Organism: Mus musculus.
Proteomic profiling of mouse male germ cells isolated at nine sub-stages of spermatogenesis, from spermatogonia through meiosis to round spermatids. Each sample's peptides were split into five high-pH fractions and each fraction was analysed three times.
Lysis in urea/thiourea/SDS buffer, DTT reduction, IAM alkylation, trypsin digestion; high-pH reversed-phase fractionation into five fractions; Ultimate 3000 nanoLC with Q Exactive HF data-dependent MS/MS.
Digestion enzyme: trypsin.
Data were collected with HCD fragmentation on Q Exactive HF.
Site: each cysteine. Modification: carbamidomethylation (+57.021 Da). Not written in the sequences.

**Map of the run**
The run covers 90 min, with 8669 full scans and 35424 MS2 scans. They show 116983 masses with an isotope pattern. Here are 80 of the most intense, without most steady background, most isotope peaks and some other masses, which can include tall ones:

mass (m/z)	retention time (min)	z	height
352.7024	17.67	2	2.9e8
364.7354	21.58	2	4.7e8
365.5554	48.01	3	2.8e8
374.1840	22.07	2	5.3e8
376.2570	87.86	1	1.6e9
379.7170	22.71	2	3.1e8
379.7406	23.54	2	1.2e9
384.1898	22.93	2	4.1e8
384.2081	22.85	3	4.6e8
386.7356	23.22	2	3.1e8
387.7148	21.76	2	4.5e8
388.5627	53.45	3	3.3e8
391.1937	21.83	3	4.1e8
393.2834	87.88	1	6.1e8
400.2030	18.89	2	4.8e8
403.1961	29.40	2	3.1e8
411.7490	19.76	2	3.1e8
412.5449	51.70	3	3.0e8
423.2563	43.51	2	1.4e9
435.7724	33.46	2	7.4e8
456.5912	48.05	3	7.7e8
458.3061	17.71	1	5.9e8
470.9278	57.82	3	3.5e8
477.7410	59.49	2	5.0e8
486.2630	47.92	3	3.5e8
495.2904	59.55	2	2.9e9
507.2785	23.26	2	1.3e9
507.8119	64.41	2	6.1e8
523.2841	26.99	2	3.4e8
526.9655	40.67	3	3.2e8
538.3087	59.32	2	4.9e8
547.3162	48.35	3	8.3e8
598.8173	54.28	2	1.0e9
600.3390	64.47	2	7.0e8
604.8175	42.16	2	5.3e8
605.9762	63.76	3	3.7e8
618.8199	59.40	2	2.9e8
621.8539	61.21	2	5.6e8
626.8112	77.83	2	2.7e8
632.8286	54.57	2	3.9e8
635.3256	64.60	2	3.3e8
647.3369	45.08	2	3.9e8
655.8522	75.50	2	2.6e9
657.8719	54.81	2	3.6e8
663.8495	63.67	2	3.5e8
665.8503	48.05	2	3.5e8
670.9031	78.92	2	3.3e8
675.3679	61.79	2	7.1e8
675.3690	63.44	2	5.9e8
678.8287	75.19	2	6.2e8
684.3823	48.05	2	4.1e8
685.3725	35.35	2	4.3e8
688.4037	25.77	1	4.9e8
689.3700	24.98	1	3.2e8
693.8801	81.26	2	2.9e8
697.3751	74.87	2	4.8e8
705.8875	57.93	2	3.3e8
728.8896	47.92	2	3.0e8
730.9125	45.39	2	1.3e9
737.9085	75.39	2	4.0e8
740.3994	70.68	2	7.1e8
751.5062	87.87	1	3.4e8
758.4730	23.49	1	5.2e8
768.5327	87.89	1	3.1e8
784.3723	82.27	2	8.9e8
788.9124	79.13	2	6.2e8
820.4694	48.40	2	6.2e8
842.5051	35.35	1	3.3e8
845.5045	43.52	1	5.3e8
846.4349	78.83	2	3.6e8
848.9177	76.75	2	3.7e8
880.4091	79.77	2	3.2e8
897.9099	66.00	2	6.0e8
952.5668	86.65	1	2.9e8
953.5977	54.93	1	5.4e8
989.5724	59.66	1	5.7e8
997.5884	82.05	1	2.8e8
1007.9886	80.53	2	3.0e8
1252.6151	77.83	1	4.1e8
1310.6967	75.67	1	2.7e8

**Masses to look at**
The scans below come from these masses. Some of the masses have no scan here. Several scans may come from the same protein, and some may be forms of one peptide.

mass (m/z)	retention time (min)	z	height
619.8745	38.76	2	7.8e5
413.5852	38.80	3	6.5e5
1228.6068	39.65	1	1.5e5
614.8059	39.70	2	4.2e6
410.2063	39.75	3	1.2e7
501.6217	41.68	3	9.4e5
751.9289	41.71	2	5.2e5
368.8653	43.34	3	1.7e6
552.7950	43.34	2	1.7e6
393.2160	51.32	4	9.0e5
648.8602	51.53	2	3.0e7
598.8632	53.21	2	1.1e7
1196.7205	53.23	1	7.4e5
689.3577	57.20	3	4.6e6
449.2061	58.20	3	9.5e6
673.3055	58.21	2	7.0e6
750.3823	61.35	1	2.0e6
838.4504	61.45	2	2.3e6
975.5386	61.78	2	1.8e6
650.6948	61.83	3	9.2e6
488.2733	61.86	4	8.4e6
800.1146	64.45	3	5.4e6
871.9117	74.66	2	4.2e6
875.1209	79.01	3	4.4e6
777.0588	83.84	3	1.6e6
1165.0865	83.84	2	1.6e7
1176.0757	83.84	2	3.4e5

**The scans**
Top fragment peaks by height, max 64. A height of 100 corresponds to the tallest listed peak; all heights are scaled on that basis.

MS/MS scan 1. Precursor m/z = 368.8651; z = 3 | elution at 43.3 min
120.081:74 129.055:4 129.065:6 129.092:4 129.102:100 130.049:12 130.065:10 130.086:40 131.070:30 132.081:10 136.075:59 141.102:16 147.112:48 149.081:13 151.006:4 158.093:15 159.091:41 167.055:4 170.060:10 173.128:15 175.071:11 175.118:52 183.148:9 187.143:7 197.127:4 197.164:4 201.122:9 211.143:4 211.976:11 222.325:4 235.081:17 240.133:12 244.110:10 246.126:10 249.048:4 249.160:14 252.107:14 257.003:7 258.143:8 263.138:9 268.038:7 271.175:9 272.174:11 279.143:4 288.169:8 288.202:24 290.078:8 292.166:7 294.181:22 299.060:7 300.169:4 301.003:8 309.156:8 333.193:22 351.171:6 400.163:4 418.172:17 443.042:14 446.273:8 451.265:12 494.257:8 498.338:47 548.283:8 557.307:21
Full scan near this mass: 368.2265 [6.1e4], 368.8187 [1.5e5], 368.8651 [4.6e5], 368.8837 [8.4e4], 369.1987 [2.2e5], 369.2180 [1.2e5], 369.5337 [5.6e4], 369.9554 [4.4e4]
Sequence: KECLQLWK (very strong, 98%)
Explained peaks: y1-H2O at 129.102; y1-NH3 at 130.086; y1 at 147.112; imm W at 159.091; b2-H2O at 240.133; b2 at 258.143; y2 at 333.193; b3-H2O at 400.163; b3 at 418.172; y3 at 446.273; y4-NH3 at 557.307

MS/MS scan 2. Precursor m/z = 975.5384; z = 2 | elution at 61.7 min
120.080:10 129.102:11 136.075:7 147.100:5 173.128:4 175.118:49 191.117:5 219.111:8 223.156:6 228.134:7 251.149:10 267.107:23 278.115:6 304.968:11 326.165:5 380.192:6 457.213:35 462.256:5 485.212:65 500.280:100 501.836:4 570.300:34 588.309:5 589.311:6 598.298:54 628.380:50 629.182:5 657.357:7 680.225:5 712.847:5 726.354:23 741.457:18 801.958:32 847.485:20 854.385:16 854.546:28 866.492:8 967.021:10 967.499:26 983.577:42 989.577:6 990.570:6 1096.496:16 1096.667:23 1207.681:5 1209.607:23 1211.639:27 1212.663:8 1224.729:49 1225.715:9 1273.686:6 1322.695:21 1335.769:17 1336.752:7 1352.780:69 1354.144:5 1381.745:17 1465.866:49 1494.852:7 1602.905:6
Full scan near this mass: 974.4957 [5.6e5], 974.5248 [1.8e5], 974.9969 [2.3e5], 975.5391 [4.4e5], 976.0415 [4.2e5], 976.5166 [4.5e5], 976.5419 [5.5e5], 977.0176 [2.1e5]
Sequence: AFEHLQQLELIKPVER (very strong, 99%)
Explained peaks: imm F at 120.080; y1 at 175.118; a2 at 191.117; b2 at 219.111; internal-HL-CO at 223.156; internal-HL at 251.149; internal-EH at 267.107; internal-EHL at 380.192; b4 at 485.212; y4 at 500.280; a5 at 570.300; b5 at 598.298; y5 at 628.380; b6 at 726.354; y6 at 741.457; y13 2+ at 801.958; y7 at 854.546; y14 2+ at 866.492; parent-NH3 2+ at 967.021; b8 at 967.499; y8 at 983.577; y9 at 1096.667; y10-NH3 at 1207.681; b10 at 1209.607; y10 at 1224.729; b11 at 1322.695; y11-NH3 at 1335.769; y11 at 1352.780; y12 at 1465.866; y13 at 1602.905

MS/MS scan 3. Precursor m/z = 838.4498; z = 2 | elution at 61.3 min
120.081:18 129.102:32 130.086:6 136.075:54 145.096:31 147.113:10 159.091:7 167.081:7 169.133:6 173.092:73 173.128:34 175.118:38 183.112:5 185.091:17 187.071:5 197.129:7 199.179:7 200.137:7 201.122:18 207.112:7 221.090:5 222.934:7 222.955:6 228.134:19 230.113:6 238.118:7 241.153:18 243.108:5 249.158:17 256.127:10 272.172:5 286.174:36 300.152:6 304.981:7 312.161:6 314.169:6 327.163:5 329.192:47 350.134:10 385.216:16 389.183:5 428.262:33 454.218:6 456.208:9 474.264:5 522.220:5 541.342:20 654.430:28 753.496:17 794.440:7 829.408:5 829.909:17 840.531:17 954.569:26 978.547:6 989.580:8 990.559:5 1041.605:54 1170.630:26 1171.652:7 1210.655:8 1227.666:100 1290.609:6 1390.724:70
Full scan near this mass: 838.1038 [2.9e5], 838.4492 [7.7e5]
Sequence: TAIYGESNSVLIVGPR (very strong, 99%)
Explained peaks: imm Y at 136.075; a2 at 145.096; b2 at 173.092; y1 at 175.118; internal-GE at 187.071; internal-YG at 221.090; y2 at 272.172; b3 at 286.174; y3-NH3 at 312.161; y3 at 329.192; internal-YGE at 350.134; y4 at 428.262; y5 at 541.342; y6 at 654.430; y7 at 753.496; y8 at 840.531; y9 at 954.569; y10 at 1041.605; y11 at 1170.630; y12-NH3 at 1210.655; y12 at 1227.666; y13 at 1390.724

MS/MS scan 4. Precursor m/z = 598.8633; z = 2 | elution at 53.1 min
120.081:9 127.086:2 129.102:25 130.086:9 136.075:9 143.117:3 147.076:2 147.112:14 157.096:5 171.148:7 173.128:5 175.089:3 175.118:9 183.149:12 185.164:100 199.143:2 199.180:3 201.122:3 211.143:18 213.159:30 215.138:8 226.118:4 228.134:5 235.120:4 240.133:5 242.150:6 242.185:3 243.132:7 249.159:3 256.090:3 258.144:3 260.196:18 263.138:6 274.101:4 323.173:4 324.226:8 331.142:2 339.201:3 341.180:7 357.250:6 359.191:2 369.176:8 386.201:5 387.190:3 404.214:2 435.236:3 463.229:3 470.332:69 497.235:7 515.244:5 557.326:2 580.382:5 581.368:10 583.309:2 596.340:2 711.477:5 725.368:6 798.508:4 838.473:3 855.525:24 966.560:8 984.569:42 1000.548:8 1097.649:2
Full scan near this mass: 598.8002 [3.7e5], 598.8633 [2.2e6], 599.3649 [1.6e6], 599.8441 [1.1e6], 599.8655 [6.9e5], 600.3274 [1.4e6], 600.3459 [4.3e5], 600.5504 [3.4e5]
Sequence: VIQ[+0.9840]GSLQPIIK (very strong, 99%)
Explained peaks: y1-H2O at 129.102; y1-NH3 at 130.086; y1 at 147.112; internal-SL-CO at 173.128; internal-PI-CO at 183.149; a2 at 185.164; internal-SL at 201.122; internal-PI at 211.143; b2 at 213.159; internal-IQ[+0.9840]-CO at 215.138; internal-QP at 226.118; internal-GSL-H2O at 240.133; internal-LQ at 242.150; y2-H2O at 242.185; internal-IQ[+0.9840] at 243.132; internal-Q[+0.9840]GS-H2O at 256.090; internal-GSL at 258.144; y2 at 260.196; internal-Q[+0.9840]GS at 274.101; internal-PII at 324.226; internal-LQP at 339.201; internal-GSLQ at 386.201; y4 at 470.332; y5-NH3 at 581.368; y6 at 711.477; y7 at 798.508; y8 at 855.525; y9-H2O at 966.560; y9 at 984.569; y10 at 1097.649

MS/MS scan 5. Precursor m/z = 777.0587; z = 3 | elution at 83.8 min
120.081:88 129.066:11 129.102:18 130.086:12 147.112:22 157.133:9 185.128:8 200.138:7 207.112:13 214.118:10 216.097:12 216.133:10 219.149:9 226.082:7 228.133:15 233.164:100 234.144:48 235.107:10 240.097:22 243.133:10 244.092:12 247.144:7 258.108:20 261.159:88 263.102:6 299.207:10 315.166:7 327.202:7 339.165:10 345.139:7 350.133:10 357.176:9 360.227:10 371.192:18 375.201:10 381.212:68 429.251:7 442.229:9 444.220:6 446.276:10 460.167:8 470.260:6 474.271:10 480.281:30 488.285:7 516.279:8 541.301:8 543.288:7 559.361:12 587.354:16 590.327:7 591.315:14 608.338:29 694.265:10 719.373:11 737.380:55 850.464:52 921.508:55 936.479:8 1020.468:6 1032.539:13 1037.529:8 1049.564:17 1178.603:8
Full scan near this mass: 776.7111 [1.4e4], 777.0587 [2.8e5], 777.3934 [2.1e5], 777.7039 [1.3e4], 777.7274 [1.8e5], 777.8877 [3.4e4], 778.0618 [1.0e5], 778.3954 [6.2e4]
Sequence: LFVGGLSFDTNEQALEQVFSK (very strong, 99%)
Explained peaks: imm F at 120.081; y1-H2O at 129.102; y1-NH3 at 130.086; y1 at 147.112; internal-AL-CO at 157.133; internal-AL at 185.128; internal-QV-CO at 200.138; internal-SF-CO at 207.112; internal-VGG at 214.118; internal-TN at 216.097; y2-H2O at 216.133; internal-FV-CO at 219.149; internal-NE-H2O at 226.082; internal-QV at 228.133; a2 at 233.164; y2 at 234.144; internal-SF at 235.107; internal-EQ-H2O at 240.097; internal-LE at 243.133; internal-NE at 244.092; internal-FV at 247.144; internal-EQ at 258.108; b2 at 261.159; internal-FD at 263.102; internal-GGLS at 315.166; internal-VGGL at 327.202; internal-EQV-H2O at 339.165; internal-TNE at 345.139; internal-SFD at 350.133; internal-EQV at 357.176; b3 at 360.227; internal-LEQ at 371.192; internal-QVF at 375.201; y3 at 381.212; internal-EQAL at 442.229; a5 at 446.276; internal-DTNE at 460.167; internal-LEQV at 470.260; b5 at 474.271; y4 at 480.281; y9-H2O 2+ at 516.279; a6 at 559.361; b6 at 587.354; y5-H2O at 590.327; y5-NH3 at 591.315; y5 at 608.338; y6-H2O at 719.373; y6 at 737.380; y7 at 850.464; y8 at 921.508; b9 at 936.479; y9-NH3 at 1032.539; b10 at 1037.529; y9 at 1049.564; y10 at 1178.603

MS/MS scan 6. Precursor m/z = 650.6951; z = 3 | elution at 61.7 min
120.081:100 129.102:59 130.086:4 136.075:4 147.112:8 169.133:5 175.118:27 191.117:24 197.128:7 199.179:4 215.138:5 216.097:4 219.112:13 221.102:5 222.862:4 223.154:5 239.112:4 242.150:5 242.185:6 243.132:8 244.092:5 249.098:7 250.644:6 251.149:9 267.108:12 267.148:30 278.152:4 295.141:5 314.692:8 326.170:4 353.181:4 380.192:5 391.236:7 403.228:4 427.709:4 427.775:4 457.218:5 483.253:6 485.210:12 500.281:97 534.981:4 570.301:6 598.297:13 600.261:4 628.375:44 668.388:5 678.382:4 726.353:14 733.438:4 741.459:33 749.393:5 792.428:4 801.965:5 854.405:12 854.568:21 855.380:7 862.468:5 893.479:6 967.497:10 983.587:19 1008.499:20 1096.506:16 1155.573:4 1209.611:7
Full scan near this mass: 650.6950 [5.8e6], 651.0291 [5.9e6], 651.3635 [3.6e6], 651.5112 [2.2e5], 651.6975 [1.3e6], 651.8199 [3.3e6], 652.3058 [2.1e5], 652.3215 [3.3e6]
Same neutral mass as scan 2, in a different charge state and at about the same time. Shared peaks include that scan's b8, b10, y1, y4, y5, y6, y8 and y13 2+.
Sequence: AFEHLQQLELIKPVER (very strong, 99%)
Explained peaks: imm F at 120.081; internal-PV-CO at 169.133; y1 at 175.118; a2 at 191.117; internal-PV at 197.128; internal-LE-CO at 215.138; b2 at 219.112; internal-HL-CO at 223.154; internal-EH-CO at 239.112; internal-LQ at 242.150; internal-IK at 242.185; internal-LE at 243.132; internal-EH-H2O at 249.098; y4 2+ at 250.644; internal-HL at 251.149; internal-EH at 267.108; y5 2+ at 314.692; internal-PVE at 326.170; internal-EHL at 380.192; y3 at 403.228; b7 2+ at 427.709; y7 2+ at 427.775; a4 at 457.218; y4-NH3 at 483.253; b4 at 485.210; y4 at 500.281; y13 3+ at 534.981; a5 at 570.301; b5 at 598.297; y5 at 628.375; y11-NH3 2+ at 668.388; b6 at 726.353; y12 2+ at 733.438; y6 at 741.459; y13 2+ at 801.965; b7 at 854.405; b8 at 967.497; y8 at 983.587; b10 at 1209.611

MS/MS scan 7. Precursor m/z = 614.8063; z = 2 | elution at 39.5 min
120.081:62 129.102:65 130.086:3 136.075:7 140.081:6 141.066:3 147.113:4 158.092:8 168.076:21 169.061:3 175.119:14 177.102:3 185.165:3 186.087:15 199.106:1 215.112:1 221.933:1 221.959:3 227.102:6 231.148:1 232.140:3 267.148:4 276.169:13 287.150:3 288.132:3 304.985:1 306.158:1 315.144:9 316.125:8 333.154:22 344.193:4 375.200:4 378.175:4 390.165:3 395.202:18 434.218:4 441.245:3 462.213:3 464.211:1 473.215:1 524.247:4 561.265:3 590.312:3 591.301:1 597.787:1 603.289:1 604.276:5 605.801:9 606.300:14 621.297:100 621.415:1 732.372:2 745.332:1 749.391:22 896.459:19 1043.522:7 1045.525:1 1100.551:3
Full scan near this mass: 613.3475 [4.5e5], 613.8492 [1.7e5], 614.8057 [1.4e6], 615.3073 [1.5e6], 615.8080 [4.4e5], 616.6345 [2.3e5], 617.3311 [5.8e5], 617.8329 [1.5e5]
Sequence: QGFFKPEYGR (very strong, 99%)
Explained peaks: imm F at 120.081; imm Y at 136.075; a2 at 158.092; b2-H2O at 168.076; b2-NH3 at 169.061; y1 at 175.119; b2 at 186.087; internal-PE-CO at 199.106; y2-NH3 at 215.112; internal-PE at 227.102; y2 at 232.140; internal-FK at 276.169; b3-H2O at 315.144; b3-NH3 at 316.125; b3 at 333.154; y6 2+ at 375.200; y3-NH3 at 378.175; internal-PEY at 390.165; y3 at 395.202; b4-H2O at 462.213; y4 at 524.247; b5-H2O at 590.312; y5-H2O at 603.289; y5-NH3 at 604.276; parent-H2O 2+ at 605.801; parent-NH3 2+ at 606.300; y5 at 621.297; y6-NH3 at 732.372; y6 at 749.391; y7 at 896.459; y8 at 1043.522; y9 at 1100.551

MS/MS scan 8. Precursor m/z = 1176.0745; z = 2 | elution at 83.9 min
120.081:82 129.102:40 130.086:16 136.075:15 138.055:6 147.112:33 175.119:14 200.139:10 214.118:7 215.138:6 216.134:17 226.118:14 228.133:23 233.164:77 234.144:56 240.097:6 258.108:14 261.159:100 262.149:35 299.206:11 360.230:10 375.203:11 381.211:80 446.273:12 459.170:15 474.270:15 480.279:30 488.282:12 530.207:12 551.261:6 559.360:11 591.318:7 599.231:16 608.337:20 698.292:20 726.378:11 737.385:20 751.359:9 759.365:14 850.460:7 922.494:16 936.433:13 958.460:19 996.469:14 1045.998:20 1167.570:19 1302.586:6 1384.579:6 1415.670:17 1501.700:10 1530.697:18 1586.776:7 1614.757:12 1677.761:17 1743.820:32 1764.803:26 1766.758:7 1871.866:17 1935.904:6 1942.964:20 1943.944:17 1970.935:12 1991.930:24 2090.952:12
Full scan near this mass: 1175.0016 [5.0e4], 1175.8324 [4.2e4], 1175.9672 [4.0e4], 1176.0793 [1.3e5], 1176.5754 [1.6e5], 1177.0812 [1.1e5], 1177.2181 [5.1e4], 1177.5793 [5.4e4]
Against scan 5, the neutral mass is about 21.98 Da heavier. Recurring here: that scan's b5, y1, y2, y3, y4, y5, y6 and y7.
Sequence: LFVGGLSFDTNEQALEQVFSK with a sodium ion in place of a proton (+21.982 Da); the site is not settled (strong, 90%)
Explained peaks: imm F at 120.081; y1-H2O at 129.102; y1-NH3 at 130.086; y1 at 147.112; internal-QV-CO at 200.139; internal-VGG at 214.118; y2-H2O at 216.134; internal-QV at 228.133; a2 at 233.164; y2 at 234.144; internal-EQ-H2O at 240.097; internal-EQ at 258.108; b2 at 261.159; b3 at 360.230; internal-QVF at 375.203; y3 at 381.211; a5 at 446.273; b5 at 474.270; y4 at 480.279; y5-NH3 at 591.318; y5 at 608.337; y6 at 737.385; y7 at 850.460; y18 2+ at 996.469; y19 2+ at 1045.998; parent-NH3 2+ at 1167.570; b12 at 1302.586; y12 at 1415.670; b14 at 1501.700; y13 at 1530.697; a15 at 1586.776; b15 at 1614.757; y14 at 1677.761; b16 at 1743.820; y15 at 1764.803; b17 at 1871.866; b18 at 1970.935; y18 at 1991.930

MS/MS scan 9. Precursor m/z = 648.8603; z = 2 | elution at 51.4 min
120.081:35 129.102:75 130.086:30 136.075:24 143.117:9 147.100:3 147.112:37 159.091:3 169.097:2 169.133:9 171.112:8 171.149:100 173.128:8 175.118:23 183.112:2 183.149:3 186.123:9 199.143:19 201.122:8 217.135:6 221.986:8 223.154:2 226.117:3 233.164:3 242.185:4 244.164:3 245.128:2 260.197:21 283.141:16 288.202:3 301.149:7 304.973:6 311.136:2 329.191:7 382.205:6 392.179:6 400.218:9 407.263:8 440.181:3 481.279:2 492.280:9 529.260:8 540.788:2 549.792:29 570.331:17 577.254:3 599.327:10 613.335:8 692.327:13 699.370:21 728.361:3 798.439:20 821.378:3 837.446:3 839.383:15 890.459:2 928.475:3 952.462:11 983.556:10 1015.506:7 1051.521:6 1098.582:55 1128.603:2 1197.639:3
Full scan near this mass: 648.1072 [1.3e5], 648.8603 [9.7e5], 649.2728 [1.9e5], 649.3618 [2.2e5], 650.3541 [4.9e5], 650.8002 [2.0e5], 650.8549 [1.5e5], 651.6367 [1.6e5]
Sequence: no peptide assigned

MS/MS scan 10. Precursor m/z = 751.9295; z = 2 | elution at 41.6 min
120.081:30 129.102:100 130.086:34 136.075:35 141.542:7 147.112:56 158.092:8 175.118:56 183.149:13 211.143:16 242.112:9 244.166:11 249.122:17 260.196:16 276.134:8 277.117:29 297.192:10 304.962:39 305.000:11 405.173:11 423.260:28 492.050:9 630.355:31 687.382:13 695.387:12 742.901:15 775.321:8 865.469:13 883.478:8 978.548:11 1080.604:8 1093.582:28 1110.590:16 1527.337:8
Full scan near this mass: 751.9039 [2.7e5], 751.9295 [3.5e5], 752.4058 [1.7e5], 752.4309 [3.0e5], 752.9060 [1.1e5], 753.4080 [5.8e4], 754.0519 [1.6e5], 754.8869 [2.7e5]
Sequence: LPAKDIQTNVYIK (very strong, 99%)
Explained peaks: y1-H2O at 129.102; y1-NH3 at 130.086; imm Y at 136.075; y1 at 147.112; a2 at 183.149; b2 at 211.143; y2 at 260.196; internal-PAK at 297.192; y3 at 423.260; y12 2+ at 695.387; y7 at 865.469; y8 at 978.548; b10 at 1080.604; y9 at 1093.582

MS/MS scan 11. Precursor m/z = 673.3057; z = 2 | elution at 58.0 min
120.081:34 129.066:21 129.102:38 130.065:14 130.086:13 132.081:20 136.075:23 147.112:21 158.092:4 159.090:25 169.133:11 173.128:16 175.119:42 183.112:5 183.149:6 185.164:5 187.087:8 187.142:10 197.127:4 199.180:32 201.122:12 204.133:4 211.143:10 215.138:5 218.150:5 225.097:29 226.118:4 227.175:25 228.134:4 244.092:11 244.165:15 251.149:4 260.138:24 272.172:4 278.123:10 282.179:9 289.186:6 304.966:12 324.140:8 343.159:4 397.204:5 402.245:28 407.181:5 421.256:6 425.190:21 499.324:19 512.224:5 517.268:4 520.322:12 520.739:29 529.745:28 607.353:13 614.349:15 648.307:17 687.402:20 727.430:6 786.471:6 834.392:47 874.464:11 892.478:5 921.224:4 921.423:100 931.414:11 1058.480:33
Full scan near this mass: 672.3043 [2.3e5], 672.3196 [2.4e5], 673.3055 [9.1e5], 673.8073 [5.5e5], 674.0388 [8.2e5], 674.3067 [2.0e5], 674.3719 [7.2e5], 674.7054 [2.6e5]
Sequence: TWHSWMDNIR (very strong, 99%)
Explained peaks: y1-NH3 at 158.092; imm W at 159.090; y1 at 175.119; internal-HS at 225.097; internal-NI at 228.134; a2 at 260.138; internal-DNI at 343.159; y3 at 402.245; b3-H2O at 407.181; b3 at 425.190; b4 at 512.224; y4 at 517.268; y8-H2O 2+ at 520.739; y8 2+ at 529.745; y5 at 648.307; y6 at 834.392; y7 at 921.423; y8 at 1058.480

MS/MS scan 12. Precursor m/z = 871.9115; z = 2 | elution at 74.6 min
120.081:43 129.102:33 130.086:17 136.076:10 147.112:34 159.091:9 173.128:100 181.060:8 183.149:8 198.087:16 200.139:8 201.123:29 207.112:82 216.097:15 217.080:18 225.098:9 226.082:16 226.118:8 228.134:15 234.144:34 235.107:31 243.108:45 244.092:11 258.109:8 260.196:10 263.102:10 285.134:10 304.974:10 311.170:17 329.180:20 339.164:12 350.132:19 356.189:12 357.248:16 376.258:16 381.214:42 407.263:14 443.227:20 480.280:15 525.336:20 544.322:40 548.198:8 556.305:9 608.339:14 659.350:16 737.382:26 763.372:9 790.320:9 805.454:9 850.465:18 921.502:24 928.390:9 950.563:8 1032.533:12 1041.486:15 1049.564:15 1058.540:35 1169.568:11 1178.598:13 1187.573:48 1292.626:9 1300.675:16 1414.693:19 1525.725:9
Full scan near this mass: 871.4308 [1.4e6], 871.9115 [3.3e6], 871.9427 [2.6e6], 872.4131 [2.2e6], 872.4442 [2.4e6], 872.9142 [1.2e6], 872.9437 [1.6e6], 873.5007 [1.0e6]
Compared with scan 5, the neutral mass is about 586.35 Da lighter. The peaks in common include scan 5's y3, y4, y5, y6, y7, y8, y9 and y10. Moved by the same mass: scan 5's b9 to 350.132 (b3 here).
Sequence: SFDTNEQALEQVFSK (very strong, 99%)
Explained peaks: imm F at 120.081; y1-H2O at 129.102; y1-NH3 at 130.086; y1 at 147.112; a2 at 207.112; y2 at 234.144; b2 at 235.107; b3 at 350.132; y3 at 381.214; y4 at 480.280; b5-NH3 at 548.198; y5 at 608.339; y6 at 737.382; y7 at 850.465; y8 at 921.502; y9-NH3 at 1032.533; y9 at 1049.564; y10 at 1178.598

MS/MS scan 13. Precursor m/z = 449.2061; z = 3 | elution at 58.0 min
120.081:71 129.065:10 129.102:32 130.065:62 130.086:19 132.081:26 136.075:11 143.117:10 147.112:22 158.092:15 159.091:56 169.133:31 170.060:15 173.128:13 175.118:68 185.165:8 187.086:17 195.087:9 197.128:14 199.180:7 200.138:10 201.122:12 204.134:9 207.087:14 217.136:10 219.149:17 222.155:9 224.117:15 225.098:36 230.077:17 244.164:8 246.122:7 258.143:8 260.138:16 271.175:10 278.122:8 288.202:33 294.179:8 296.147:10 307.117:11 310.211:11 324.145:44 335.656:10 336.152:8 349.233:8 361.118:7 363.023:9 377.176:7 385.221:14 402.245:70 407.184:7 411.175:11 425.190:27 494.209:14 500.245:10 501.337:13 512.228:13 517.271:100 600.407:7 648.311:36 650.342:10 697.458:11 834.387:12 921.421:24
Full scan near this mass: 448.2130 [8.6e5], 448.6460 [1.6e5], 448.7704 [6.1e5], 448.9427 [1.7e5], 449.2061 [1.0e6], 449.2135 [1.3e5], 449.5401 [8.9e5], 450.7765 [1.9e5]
Same neutral mass as scan 11, at another charge and at about the same time. The peaks in common include scan 11's b3, b4, y1, y3, y4, y5, y6 and y7.
Sequence: TWHSWMDNIR (very strong, 99%)
Explained peaks: y1-NH3 at 158.092; imm W at 159.091; y1 at 175.118; internal-HS-H2O at 207.087; internal-HS at 225.098; internal-DN at 230.077; a2 at 260.138; y2-NH3 at 271.175; y2 at 288.202; internal-WH-CO at 296.147; internal-WH at 324.145; internal-MDN at 361.118; y3-NH3 at 385.221; y3 at 402.245; b3-H2O at 407.184; internal-WHS at 411.175; b3 at 425.190; b4-H2O at 494.209; y4-NH3 at 500.245; b4 at 512.228; y4 at 517.271; y5 at 648.311; y6 at 834.387; y7 at 921.421

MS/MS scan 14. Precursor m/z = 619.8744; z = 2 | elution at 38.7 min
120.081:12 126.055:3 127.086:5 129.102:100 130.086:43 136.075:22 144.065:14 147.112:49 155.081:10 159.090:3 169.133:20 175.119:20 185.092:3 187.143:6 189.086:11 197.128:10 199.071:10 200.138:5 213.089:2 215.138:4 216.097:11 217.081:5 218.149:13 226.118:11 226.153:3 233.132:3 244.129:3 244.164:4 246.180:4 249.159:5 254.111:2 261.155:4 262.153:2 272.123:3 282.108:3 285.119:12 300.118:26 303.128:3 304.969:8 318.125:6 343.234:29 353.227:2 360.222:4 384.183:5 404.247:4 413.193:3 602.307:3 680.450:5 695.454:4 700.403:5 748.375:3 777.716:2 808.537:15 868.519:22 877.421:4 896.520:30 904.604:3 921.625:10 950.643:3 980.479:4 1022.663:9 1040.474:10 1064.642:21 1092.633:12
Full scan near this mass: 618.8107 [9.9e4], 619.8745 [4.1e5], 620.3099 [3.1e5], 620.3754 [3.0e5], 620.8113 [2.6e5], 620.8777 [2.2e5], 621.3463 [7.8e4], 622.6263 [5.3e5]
Sequence: DTTIIRPVPVK (very strong, 99%)
Explained peaks: y1-H2O at 129.102; y1-NH3 at 130.086; y1 at 147.112; a2 at 189.086; b2-H2O at 199.071; b2 at 217.081; y2 at 246.180; b3-H2O at 300.118; b3 at 318.125; y3 at 343.234; internal-RPV at 353.227; y6 at 695.454; b6 at 700.403; y7 at 808.537; a8 at 868.519; b8 at 896.520; y8-NH3 at 904.604; y8 at 921.625; y9 at 1022.663; a10 at 1064.642; b10 at 1092.633

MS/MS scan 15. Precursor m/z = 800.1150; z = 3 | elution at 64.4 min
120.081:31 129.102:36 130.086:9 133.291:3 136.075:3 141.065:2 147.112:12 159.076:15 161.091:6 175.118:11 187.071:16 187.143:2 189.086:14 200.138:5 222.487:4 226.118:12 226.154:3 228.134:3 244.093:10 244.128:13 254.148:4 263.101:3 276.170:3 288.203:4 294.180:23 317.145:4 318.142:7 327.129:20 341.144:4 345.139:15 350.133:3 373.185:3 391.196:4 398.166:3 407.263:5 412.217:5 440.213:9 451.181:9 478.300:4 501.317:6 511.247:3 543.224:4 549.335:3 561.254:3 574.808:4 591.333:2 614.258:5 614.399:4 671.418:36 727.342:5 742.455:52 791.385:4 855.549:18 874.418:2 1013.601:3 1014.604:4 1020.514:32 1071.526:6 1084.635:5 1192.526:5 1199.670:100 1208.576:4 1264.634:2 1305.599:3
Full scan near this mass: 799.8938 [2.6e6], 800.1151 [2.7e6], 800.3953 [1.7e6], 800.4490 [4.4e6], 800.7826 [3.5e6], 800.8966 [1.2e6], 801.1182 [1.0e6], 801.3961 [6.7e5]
Sequence: KKLMILQGTLSLPPATNETVSR as its M+1 isotope (very weak, 20%); alternatively KKLMILQ[+0.9840]GTLSLPPATNETVSR (very weak, 5%); alternatively KKLMILQGTLSLPPATN[+0.9840]ETVSR (very weak, 5%)
The extra dalton could be deamidation or an isotope peak.
Explained peaks, assuming the first: b2 2+ at 129.102; y1 at 175.118; b4 at 501.317; b5 at 614.399; b7 at 855.549; b9 at 1013.601; b9 iso1 at 1014.604; y10 at 1071.526

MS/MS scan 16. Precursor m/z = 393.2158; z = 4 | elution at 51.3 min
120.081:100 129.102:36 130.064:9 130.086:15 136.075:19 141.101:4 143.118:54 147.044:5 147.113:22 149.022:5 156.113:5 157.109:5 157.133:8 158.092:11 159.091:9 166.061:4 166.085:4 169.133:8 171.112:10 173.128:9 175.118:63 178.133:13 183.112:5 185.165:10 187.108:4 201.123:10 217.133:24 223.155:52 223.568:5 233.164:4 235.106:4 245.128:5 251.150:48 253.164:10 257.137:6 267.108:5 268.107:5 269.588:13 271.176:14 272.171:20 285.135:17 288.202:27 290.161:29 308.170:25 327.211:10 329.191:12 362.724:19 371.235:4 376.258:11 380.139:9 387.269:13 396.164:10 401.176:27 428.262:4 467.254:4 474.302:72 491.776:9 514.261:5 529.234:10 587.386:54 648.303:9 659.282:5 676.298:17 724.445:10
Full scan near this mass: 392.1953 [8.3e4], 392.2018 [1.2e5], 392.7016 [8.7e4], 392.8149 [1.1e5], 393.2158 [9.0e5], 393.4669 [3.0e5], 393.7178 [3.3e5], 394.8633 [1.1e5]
Sequence: GLREDQFHISVIR (very strong, 99%)
Explained peaks: imm F at 120.081; a2 at 143.118; y1-H2O at 157.109; y1-NH3 at 158.092; b2 at 171.112; internal-IS-CO at 173.128; y1 at 175.118; internal-IS-H2O at 183.112; internal-SV at 187.108; internal-IS at 201.123; internal-HI-CO at 223.155; internal-HI at 251.150; internal-FH-CO at 257.137; y2-NH3 at 271.176; internal-FH at 285.135; y2 at 288.202; b3 at 327.211; y6 2+ at 362.724; y3 at 387.269; internal-RED at 401.176; y11 3+ at 467.254; y4 at 474.302; y8-NH3 2+ at 491.776; internal-LRED at 514.261; internal-REDQ at 529.234; y5 at 587.386; y6 at 724.445

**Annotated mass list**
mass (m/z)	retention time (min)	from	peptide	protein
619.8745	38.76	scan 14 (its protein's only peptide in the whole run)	DTTIIRPVPVK	Traip (rests on one peptide)
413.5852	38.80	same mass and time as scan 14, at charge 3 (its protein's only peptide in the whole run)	DTTIIRPVPVK	Traip (rests on one peptide)
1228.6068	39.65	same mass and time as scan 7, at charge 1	QGFFKPEYGR	Vars1
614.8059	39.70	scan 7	QGFFKPEYGR	Vars1
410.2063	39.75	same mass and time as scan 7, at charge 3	QGFFKPEYGR	Vars1
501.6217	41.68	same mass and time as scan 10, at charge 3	LPAKDIQTNVYIK	Psmd8
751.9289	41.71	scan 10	LPAKDIQTNVYIK	Psmd8
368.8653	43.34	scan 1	KECLQLWK	Cmtr1
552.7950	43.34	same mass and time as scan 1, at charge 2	KECLQLWK	Cmtr1
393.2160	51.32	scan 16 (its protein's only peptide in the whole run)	GLREDQFHISVIR	Chka (rests on one peptide)
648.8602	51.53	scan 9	unlabelled	-
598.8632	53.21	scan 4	VIQ[+0.9840]GSLQPIIK	Postn
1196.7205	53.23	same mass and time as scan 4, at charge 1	VIQ[+0.9840]GSLQPIIK	Postn
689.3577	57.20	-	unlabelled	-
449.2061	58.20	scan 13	TWHSWMDNIR	Vars1
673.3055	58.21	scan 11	TWHSWMDNIR	Vars1
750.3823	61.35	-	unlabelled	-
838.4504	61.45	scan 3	TAIYGESNSVLIVGPR	Orc4
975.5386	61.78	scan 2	AFEHLQQLELIKPVER	Orc4
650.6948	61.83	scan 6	AFEHLQQLELIKPVER	Orc4
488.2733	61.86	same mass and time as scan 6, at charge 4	AFEHLQQLELIKPVER	Orc4
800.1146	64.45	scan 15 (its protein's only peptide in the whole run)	KKLMILQGTLSLPPATNETVSR as its M+1 isotope (only a guess)	Traip, if the peptide is right (rests on one peptide)
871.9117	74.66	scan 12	SFDTNEQALEQVFSK	Cirbp
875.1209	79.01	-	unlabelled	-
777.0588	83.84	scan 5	LFVGGLSFDTNEQALEQVFSK	Cirbp
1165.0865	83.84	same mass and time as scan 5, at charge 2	LFVGGLSFDTNEQALEQVFSK	Cirbp
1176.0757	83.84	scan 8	LFVGGLSFDTNEQALEQVFSK and a sodium ion in place of a proton (+21.982 Da), position not fixed by the fragments	Cirbp

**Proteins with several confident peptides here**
- Scans 2, 3 and 6: 2 peptides of Origin recognition complex subunit 4 (Orc4, O88708). These scans cover residues 52-67 and 372-387 of its 433 residues.
- Scans 5, 8 and 12: 2 peptides of Cold-inducible RNA-binding protein (Cirbp, P60824). These scans cover residues 8-28 of its 172 residues.
- Scans 7, 11 and 13: 2 peptides of Valine--tRNA ligase (Vars1, Q9Z1Q9). These scans cover residues 315-324 and 707-716 of its 1263 residues.